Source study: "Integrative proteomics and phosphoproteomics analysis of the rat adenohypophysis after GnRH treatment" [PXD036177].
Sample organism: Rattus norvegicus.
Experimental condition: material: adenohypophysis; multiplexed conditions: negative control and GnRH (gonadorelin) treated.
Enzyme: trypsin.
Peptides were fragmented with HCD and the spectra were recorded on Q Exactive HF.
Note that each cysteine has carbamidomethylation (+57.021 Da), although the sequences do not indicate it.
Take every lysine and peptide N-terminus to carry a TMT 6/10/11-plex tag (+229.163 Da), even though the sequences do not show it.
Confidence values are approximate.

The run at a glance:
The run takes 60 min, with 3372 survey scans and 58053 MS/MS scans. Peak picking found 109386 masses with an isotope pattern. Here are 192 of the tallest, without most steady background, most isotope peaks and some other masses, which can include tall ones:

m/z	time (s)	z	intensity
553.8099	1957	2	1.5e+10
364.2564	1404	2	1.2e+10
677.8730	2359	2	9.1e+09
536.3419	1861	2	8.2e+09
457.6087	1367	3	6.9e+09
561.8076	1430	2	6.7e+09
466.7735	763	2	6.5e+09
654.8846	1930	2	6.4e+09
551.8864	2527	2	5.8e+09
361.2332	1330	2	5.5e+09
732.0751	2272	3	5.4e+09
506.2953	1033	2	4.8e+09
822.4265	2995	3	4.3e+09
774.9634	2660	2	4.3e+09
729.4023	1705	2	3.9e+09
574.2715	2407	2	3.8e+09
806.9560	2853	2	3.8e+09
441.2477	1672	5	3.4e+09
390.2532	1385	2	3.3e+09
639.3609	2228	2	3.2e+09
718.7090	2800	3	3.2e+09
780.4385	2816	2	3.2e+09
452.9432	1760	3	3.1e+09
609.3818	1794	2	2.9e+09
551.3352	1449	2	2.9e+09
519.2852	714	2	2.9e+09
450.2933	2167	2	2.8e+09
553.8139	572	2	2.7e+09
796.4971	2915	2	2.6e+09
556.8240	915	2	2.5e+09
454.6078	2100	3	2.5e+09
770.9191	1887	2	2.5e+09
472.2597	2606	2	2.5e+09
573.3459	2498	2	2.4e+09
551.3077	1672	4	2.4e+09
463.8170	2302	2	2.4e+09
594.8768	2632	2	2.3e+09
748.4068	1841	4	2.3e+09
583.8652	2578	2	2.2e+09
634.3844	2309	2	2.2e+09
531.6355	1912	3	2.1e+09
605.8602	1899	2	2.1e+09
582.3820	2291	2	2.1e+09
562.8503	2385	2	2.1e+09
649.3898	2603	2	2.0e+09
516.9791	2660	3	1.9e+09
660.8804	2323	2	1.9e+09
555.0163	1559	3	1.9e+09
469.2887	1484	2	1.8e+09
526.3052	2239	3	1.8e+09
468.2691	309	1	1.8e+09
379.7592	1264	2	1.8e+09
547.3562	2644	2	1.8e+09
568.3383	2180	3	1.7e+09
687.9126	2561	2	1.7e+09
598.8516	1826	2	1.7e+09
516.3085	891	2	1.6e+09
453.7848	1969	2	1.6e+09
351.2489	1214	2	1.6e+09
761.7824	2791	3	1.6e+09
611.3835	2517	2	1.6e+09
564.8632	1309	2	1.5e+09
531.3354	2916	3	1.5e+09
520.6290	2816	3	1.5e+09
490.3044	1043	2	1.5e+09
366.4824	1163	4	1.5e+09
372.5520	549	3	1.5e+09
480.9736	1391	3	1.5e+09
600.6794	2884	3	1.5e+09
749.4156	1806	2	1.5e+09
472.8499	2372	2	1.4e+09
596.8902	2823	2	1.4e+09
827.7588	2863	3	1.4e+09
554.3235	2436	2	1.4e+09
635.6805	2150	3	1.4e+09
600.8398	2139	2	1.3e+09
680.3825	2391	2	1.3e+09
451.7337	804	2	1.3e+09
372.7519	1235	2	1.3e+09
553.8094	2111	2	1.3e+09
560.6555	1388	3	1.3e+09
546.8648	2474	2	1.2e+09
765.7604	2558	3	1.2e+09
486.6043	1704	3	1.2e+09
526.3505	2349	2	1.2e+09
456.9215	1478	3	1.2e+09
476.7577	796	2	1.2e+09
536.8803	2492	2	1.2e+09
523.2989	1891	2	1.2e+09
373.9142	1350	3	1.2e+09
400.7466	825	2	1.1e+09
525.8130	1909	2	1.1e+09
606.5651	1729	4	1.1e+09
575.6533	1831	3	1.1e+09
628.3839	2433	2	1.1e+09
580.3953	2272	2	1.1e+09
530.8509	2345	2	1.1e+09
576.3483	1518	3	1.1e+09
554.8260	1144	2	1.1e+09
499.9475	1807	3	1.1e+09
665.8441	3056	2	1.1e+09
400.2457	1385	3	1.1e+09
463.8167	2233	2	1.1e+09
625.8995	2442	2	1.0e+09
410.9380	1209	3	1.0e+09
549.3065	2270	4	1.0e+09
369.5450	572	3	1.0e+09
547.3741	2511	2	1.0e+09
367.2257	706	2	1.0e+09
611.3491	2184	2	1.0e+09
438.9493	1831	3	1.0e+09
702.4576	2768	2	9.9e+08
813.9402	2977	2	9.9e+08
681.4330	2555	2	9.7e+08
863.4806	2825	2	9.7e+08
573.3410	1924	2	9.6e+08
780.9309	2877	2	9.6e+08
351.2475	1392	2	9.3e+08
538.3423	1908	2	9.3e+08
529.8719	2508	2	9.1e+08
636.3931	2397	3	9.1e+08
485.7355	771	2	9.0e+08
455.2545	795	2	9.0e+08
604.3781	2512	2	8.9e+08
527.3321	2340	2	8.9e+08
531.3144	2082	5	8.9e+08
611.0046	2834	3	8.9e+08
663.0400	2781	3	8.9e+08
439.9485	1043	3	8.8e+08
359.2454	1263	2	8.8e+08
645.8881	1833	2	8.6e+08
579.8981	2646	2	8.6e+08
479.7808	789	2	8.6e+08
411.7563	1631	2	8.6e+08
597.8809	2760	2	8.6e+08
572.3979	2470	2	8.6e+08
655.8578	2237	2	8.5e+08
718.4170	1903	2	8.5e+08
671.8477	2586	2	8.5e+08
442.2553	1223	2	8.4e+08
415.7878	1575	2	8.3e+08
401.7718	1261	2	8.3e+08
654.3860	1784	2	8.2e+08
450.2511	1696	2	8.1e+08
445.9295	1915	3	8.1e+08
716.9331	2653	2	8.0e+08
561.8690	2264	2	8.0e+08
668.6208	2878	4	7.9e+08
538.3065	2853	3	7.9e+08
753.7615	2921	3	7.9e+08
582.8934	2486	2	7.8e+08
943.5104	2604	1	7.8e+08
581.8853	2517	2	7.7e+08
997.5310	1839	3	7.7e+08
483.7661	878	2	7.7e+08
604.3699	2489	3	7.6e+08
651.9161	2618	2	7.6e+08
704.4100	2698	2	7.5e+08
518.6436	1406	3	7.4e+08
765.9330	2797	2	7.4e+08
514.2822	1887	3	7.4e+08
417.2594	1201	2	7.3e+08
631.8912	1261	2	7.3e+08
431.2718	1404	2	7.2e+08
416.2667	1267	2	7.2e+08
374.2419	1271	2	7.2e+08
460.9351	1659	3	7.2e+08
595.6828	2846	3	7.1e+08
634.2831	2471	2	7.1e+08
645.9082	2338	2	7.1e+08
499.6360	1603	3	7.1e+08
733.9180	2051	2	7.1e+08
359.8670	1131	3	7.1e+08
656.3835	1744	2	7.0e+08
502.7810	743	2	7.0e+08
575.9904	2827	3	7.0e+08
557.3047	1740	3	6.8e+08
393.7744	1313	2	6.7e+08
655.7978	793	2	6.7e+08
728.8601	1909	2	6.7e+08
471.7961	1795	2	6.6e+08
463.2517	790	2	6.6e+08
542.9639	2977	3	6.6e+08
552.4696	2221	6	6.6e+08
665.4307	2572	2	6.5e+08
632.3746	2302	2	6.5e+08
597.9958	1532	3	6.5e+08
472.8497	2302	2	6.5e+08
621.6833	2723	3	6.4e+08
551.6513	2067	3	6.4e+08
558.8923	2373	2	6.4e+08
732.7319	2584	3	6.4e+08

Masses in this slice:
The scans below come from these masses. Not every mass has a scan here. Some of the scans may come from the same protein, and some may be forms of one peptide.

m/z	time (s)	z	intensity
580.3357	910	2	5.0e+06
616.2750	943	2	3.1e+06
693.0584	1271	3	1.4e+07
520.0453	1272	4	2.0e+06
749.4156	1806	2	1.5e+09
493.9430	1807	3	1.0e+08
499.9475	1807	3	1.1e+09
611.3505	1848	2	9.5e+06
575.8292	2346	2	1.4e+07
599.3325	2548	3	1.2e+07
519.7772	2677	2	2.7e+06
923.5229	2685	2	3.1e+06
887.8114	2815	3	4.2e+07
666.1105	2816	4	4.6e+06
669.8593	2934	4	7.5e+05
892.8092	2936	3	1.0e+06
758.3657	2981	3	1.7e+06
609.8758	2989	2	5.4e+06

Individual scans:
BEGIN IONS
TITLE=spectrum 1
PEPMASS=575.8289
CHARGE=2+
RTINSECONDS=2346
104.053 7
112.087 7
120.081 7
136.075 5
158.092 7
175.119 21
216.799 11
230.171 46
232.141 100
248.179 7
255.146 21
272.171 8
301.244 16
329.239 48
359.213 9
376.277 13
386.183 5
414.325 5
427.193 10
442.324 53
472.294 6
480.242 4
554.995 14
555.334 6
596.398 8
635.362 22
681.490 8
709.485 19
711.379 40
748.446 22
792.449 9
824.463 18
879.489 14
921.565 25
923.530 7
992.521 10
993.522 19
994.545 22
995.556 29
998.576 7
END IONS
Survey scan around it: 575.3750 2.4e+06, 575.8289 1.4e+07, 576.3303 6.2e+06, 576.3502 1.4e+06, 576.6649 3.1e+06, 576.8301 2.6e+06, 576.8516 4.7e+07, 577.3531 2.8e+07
Ion assignments:
175.119  y1+
272.171  y2+
792.449  y6+
359.213  b1+
472.294  b2+
635.362  b3+
748.446  b4+
879.489  b5+
158.092  y1-NH3+
255.146  y2-NH3+
386.183  y3-NH3+
104.053  imm(M)
112.087  imm(R-NH3)
136.075  imm(Y)
230.171  intact tag
Putative IDs:
1. ELYIMPR, secure

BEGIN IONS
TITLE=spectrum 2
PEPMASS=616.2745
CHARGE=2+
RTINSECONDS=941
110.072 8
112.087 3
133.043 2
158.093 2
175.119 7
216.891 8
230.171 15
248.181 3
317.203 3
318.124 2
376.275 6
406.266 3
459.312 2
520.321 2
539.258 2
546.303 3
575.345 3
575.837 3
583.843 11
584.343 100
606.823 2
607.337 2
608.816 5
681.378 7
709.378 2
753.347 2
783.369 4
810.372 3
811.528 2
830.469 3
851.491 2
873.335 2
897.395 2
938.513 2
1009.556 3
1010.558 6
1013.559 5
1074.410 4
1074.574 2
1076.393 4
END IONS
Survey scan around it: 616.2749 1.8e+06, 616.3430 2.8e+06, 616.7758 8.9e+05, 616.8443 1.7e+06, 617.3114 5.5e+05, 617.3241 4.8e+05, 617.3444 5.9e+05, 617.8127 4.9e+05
Ion assignments:
175.119  y1+
873.335  y7+
753.347  b4+
810.372  b5+
897.395  b6+
158.093  y1-NH3+
318.124  y2-NH3+
112.087  imm(R-NH3)
133.043  imm(C(cam))
230.171  intact tag
Putative IDs:
1. ECSFGSCR, probable

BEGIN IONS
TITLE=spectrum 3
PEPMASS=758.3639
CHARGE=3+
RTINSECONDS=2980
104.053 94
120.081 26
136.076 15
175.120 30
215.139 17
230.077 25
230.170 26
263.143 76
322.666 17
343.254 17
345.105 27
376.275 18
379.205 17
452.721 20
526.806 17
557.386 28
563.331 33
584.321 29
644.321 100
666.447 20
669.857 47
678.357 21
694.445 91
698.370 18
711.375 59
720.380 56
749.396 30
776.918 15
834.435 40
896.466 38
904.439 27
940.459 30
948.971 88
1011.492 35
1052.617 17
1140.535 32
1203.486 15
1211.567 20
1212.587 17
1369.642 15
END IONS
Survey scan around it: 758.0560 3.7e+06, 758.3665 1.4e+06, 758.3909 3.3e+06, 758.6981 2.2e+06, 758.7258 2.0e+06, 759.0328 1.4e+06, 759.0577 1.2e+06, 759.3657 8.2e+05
Ion assignments:
175.120  y1+
563.331  y4+
678.357  y5+
749.396  y6+
896.466  y7+
1011.492  y8+
1140.535  y9+
1211.567  y10+
1369.642  y12+
644.321  b4+
904.439  b6+
104.053  imm(M)
120.081  imm(F)
230.170  intact tag
Putative IDs:
1. GQNDLM(+15.99)GTAEDFADQFLR, secure

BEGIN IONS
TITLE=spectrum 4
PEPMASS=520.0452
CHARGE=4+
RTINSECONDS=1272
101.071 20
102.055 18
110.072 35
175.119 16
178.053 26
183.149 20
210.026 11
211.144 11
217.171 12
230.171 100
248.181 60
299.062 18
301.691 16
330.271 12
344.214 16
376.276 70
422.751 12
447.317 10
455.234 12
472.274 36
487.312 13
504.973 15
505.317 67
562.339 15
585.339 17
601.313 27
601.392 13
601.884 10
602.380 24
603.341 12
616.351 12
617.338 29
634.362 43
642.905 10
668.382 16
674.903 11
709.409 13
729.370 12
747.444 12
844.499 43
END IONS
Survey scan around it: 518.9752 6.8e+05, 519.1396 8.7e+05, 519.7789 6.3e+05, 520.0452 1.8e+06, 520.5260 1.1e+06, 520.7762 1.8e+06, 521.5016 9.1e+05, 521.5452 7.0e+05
Ion assignments:
376.276  y1+
505.317  y2+
634.362  y3+
747.444  y4+
844.499  y5+
422.751  y5++
601.392  y6++
674.903  y7++
344.214  b1+
472.274  b2+
601.313  b3+
729.370  b4+
617.338  b6++
487.312  y2-H2O+
616.351  y3-H2O+
642.905  y7-CH4SO++
183.149  PL-CO internal
211.144  PL internal
101.071  imm(Q)
102.055  imm(E)
230.171  intact tag
Putative IDs:
1. NQEQM(+15.99)KPLEEK, secure

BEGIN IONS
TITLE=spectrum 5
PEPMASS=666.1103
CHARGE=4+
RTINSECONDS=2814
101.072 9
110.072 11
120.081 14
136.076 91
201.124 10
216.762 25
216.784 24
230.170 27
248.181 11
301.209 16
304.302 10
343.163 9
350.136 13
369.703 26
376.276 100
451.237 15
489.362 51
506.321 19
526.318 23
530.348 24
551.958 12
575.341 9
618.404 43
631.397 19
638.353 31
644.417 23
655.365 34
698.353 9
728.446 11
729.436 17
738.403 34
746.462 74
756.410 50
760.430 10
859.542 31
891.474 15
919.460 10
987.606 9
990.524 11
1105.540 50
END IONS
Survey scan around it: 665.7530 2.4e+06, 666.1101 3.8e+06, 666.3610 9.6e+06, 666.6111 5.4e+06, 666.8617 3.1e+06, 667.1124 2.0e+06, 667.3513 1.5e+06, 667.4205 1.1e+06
Ion assignments:
376.276  y1+
489.362  y2+
618.404  y3+
746.462  y4+
859.542  y5+
987.606  y6+
301.209  b1+
526.318  b3+
655.365  b4+
756.410  b5+
1105.540  b8+
728.446  y4-H2O+
729.436  y4-NH3+
738.403  b5-H2O+
343.163  LDN internal
350.136  YAD internal
101.072  imm(Q)
136.076  imm(Y)
230.170  intact tag
Putative IDs:
1. APQETYADIGGLDNQIQEIK, secure

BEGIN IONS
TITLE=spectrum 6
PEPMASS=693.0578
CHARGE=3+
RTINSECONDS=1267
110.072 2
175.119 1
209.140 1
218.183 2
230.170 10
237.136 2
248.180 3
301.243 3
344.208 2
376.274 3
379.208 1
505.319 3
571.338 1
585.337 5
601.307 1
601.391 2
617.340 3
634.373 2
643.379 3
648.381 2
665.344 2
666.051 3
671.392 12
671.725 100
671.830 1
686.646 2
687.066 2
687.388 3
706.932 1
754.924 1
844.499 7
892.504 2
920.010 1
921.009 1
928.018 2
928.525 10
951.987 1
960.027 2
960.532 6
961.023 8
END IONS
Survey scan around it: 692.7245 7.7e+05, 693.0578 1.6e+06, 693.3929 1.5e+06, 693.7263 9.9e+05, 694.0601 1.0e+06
The same neutral mass as scan 4, at another charge and at about the same time. Shared peaks include that scan's b1+, b3+, b6++, y1+, y2+, y3+, y5+ and y6++.
Ion assignments:
376.274  y1+
505.319  y2+
634.373  y3+
844.499  y5+
601.391  y6++
344.208  b1+
601.307  b3+
617.340  b6++
671.725  parent-CH4SO+++
687.066  parent-H2O+++
687.388  parent-NH3+++
230.170  intact tag
Putative IDs:
1. NQEQM(+15.99)KPLEEK, probable

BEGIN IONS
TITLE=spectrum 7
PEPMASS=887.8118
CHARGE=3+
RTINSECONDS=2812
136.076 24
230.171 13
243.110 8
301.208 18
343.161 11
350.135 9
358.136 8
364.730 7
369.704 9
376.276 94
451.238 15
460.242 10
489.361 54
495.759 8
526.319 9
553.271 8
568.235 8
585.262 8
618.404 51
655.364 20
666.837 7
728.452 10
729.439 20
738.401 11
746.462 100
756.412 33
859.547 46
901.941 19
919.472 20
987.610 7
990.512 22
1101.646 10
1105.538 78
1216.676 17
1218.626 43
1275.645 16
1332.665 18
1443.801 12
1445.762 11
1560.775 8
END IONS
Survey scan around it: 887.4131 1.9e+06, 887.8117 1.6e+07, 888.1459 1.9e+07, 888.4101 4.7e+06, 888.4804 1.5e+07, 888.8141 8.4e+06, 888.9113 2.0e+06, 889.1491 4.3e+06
The same neutral mass as scan 5, at another charge and at about the same time. Recurring here: scan 5's b5+, b8+, y1+, y2+, y3+, y4+, y5+ and y6+.
Ion assignments:
376.276  y1+
489.361  y2+
618.404  y3+
746.462  y4+
859.547  y5+
987.610  y6+
1101.646  y7+
1216.676  y8+
1443.801  y11+
301.208  b1+
526.319  b3+
655.364  b4+
756.412  b5+
919.472  b6+
990.512  b7+
1105.538  b8+
1218.626  b9+
1275.645  b10+
1332.665  b11+
1445.762  b12+
1560.775  b13+
728.452  y4-H2O+
729.439  y4-NH3+
364.730  y4-H2O++
738.401  b5-H2O+
243.110  NQ internal
343.161  LDN internal
350.135  YAD internal
358.136  DNQ internal
136.076  imm(Y)
230.171  intact tag
Putative IDs:
1. APQETYADIGGLDNQIQEIK, secure

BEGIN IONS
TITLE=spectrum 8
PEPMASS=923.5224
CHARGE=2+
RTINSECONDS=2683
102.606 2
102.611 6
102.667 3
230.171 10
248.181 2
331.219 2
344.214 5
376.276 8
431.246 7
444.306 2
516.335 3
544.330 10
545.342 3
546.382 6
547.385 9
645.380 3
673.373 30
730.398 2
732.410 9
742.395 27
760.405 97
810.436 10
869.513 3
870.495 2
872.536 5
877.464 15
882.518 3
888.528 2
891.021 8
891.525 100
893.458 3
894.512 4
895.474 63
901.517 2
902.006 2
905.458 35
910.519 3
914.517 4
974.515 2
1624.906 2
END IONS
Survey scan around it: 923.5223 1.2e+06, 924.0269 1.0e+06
Ion assignments:
376.276  y1+
331.219  b1+
444.306  b2+
894.512  b6+
891.525  parent-CH4SO++
914.517  parent-H2O++
230.171  intact tag
Putative IDs:
1. TLTIVDTGIGM(+15.99)TK with a sodium ion in place of a proton (+21.982 Da) (unlocalised), outside chance
2. TLTLVDTGIGM(+15.99)TK plus a sodium ion in place of a proton (+21.982 Da), site not determined, outside chance

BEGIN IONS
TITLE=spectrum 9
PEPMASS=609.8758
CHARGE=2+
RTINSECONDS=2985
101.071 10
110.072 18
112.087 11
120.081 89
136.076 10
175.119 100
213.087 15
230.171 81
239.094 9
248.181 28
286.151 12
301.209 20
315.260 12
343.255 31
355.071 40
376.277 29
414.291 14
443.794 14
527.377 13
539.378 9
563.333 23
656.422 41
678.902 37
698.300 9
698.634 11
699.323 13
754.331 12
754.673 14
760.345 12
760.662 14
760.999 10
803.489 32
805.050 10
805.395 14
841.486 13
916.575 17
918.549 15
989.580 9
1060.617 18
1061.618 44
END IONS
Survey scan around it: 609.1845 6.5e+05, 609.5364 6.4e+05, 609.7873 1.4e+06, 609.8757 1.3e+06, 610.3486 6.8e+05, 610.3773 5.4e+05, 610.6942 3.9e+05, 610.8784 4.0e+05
Ion assignments:
175.119  y1+
563.333  y4+
918.549  y7+
301.209  b1+
414.291  b2+
527.377  b3+
656.422  b4+
803.489  b5+
916.575  b6+
286.151  y2-NH3+
101.071  imm(Q)
112.087  imm(R-NH3)
120.081  imm(F)
230.171  intact tag
Putative IDs:
1. ALLEFLQR, secure

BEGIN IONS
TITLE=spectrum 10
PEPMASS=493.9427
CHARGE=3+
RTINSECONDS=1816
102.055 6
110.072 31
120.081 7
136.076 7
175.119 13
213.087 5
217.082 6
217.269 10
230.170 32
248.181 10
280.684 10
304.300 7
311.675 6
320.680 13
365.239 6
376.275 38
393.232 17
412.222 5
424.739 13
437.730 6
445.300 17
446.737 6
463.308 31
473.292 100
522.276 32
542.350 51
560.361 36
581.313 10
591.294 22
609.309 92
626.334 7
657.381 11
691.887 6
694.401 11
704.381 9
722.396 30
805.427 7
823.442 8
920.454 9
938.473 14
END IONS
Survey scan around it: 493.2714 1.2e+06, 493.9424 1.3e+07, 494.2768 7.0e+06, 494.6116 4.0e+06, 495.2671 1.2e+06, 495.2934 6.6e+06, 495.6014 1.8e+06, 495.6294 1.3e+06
Ion assignments: none
Putative IDs: no peptide assigned

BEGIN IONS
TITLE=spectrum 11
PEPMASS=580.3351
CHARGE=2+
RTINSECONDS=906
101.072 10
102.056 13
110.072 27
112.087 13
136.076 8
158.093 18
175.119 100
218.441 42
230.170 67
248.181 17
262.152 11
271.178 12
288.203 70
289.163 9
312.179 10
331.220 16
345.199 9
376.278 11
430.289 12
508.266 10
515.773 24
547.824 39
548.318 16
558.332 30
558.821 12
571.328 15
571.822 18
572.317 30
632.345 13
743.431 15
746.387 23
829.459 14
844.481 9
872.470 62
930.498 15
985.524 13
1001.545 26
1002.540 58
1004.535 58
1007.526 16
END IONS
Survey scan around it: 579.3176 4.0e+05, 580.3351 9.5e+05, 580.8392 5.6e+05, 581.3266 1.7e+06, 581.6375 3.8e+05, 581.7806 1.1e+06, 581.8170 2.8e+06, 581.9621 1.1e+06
Ion assignments:
175.119  y1+
288.203  y2+
829.459  y7+
331.220  b1+
430.289  b2+
743.431  b5+
872.470  b6+
158.093  y1-NH3+
271.178  y2-NH3+
844.481  a6+
571.328  parent-H2O++
571.822  parent-NH3++
101.072  imm(Q)
102.056  imm(E)
112.087  imm(R-NH3)
230.170  intact tag
Putative IDs:
1. TVQQGEIR, secure

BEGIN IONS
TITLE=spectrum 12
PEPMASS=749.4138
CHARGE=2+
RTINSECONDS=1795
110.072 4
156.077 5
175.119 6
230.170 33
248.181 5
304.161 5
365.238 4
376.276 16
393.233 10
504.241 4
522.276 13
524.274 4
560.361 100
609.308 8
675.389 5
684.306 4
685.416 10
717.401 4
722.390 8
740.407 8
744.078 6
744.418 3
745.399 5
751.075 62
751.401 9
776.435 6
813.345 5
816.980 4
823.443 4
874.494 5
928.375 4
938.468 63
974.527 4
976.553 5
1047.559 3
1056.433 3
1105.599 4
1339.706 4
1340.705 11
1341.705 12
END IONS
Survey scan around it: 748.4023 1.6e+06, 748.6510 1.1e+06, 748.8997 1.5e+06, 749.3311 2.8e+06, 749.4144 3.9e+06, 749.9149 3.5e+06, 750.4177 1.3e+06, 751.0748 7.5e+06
Ion assignments:
376.276  y1+
560.361  y3+
675.389  y4+
776.435  y5+
976.553  y7+
1105.599  y8+
393.233  b1+
522.276  b2+
609.308  b3+
722.390  b4+
823.443  b5+
938.468  b6+
365.238  a1+
740.407  parent-H2O++
230.170  intact tag
Putative IDs:
1. YESLTDPSK, secure

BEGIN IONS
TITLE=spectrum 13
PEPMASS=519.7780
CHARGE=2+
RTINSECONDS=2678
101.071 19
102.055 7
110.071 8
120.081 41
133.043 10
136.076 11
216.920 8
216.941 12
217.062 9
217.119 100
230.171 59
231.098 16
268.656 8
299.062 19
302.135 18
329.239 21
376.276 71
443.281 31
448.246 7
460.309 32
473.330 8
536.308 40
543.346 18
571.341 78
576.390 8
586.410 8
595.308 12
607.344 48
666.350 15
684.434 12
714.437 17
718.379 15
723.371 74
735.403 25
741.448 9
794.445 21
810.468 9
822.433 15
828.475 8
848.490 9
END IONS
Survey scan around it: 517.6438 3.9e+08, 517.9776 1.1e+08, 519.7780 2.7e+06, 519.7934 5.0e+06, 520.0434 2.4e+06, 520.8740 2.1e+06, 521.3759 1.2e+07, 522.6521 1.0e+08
Ion assignments:
217.119  y2+
448.246  b2+
595.308  b3+
666.350  b4+
723.371  b5+
822.433  b6+
102.055  y1-H2O+
794.445  a6+
120.081  imm(F)
230.171  intact tag
Putative IDs:
1. SMFAGVPT, secure

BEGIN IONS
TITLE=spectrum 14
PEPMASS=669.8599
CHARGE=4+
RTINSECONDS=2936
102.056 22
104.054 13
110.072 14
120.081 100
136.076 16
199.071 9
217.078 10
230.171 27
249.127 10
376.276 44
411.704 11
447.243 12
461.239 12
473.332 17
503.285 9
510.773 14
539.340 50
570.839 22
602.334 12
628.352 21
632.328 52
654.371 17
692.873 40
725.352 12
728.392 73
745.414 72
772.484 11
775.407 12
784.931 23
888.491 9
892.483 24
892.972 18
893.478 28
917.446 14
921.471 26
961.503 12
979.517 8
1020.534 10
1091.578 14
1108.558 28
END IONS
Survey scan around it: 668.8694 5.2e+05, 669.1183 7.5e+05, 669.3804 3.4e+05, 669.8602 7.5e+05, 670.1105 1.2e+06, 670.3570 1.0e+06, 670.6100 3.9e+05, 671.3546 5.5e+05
Ion assignments:
376.276  y1+
539.340  y2+
654.371  y3+
570.839  y5++
628.352  y6++
692.873  y7++
728.392  y8++
784.931  y9++
892.972  y11++
503.285  b2+
632.328  b3+
745.414  b4+
892.483  b5+
979.517  b6+
1108.558  b7+
961.503  b6-H2O+
602.334  EDK internal
102.056  imm(E)
120.081  imm(F)
136.076  imm(Y)
230.171  intact tag
893.478  y11++ isotope
Putative IDs:
1. CLELFSELAEDKEN(+0.98)YK, secure

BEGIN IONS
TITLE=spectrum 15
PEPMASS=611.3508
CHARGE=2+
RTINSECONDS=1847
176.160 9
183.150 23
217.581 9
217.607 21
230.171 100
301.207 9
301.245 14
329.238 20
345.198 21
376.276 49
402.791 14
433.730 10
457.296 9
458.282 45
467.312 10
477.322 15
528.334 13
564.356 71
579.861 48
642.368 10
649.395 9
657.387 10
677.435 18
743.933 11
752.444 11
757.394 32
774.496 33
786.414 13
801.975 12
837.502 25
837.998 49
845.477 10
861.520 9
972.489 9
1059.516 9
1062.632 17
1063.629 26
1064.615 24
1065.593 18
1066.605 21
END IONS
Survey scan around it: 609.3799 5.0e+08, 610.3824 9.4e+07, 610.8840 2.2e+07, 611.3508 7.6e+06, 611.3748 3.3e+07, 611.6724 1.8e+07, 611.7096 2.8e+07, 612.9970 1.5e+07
Ion assignments:
376.276  y1+
649.395  y4+
345.198  b1+
458.282  b2+
230.171  intact tag
Putative IDs:
1. DLDAMAK, probable
Further peaks fit a co-eluting peptide: DIPSDSQSPISTK, charge 3, m/z 611.67; its peaks: y2+ 477.322, y3+ 564.356, b4+ 642.368, y4+ 677.435, b5+ 757.394, y5+ 774.496, y6+ 861.520, b7+ 972.489, b8+ 1059.516

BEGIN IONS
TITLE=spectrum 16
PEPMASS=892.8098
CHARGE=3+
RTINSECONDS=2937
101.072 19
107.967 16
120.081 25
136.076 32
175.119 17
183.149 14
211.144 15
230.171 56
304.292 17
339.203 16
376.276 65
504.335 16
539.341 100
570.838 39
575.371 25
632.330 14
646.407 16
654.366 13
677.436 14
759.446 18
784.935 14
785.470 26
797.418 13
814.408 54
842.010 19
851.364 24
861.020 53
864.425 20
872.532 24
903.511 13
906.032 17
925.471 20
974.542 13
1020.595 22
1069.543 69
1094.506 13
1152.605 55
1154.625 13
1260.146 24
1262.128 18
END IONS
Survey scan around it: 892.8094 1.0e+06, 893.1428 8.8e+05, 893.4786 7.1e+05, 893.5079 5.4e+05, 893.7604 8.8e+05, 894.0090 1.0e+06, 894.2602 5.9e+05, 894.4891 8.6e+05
The same neutral mass as scan 14, at another charge and at about the same time. Shared peaks include that scan's b3+, y1+, y2+, y3+, y5++ and y9++.
Ion assignments:
376.276  y1+
539.341  y2+
654.366  y3+
570.838  y5++
784.935  y9++
632.330  b3+
1069.543  b14++
120.081  imm(F)
136.076  imm(Y)
230.171  intact tag
Putative IDs:
1. CLELFSELAEDKEN(+0.98)YK, favoured

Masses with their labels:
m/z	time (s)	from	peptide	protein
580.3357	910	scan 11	TVQQGEIR	Dgkk
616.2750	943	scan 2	ECSFGSCR	Dgkk
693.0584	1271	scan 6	NQEQM(+15.99)KPLEEK	Psmc1
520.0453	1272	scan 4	NQEQM(+15.99)KPLEEK	Psmc1
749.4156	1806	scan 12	YESLTDPSK	Hsp90ab1 (or a close relative)
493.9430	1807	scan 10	no label	-
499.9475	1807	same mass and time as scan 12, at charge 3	YESLTDPSK	Hsp90ab1 (or a close relative)
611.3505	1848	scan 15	DLDAMAK	Surf4
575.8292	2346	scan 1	ELYIMPR	Surf4
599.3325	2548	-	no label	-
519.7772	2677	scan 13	SMFAGVPT	Surf4
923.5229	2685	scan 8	TLTIVDTGIGM(+15.99)TK with a sodium ion in place of a proton (+21.982 Da); the site is not settled (only a guess)	Hsp90ab1 (or a close relative), if the peptide is right
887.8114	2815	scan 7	APQETYADIGGLDNQIQEIK	Psmc1
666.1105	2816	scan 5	APQETYADIGGLDNQIQEIK	Psmc1
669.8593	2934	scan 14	CLELFSELAEDKEN(+0.98)YK	Hsp90ab1
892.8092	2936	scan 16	CLELFSELAEDKEN(+0.98)YK (uncertain)	Hsp90ab1, if the peptide is right
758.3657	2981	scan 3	GQNDLM(+15.99)GTAEDFADQFLR	Surf4
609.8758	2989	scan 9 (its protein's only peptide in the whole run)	ALLEFLQR	Arhgap18 (rests on one peptide)

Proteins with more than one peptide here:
- Scans 1, 3, 13 and 15: 4 peptides of Surfeit locus protein 1 (Surf4, A0A8L2UMZ7). These scans cover residues 5-22, 143-150, 568-574 and 667-673 of its 741 residues.
- Scans 2 and 11: 2 peptides of Diacylglycerol kinase (Dgkk, F1LZW2). These scans cover residues 377-384 and 520-527 of its 1345 residues.
- Scans 4, 5, 6 and 7: 2 peptides of 26S proteasome regulatory subunit 4 (Psmc1, P62193). These scans cover residues 81-91 and 179-198 of its 440 residues.
- Scans 12 and 14: 2 peptides of Heat shock protein HSP 90-beta (Hsp90ab1, P34058). These scans cover residues 56-64 and 412-427 of its 724 residues. 1 of the peptides could also come from a close relative. Scans 8 and 16 may belong here too.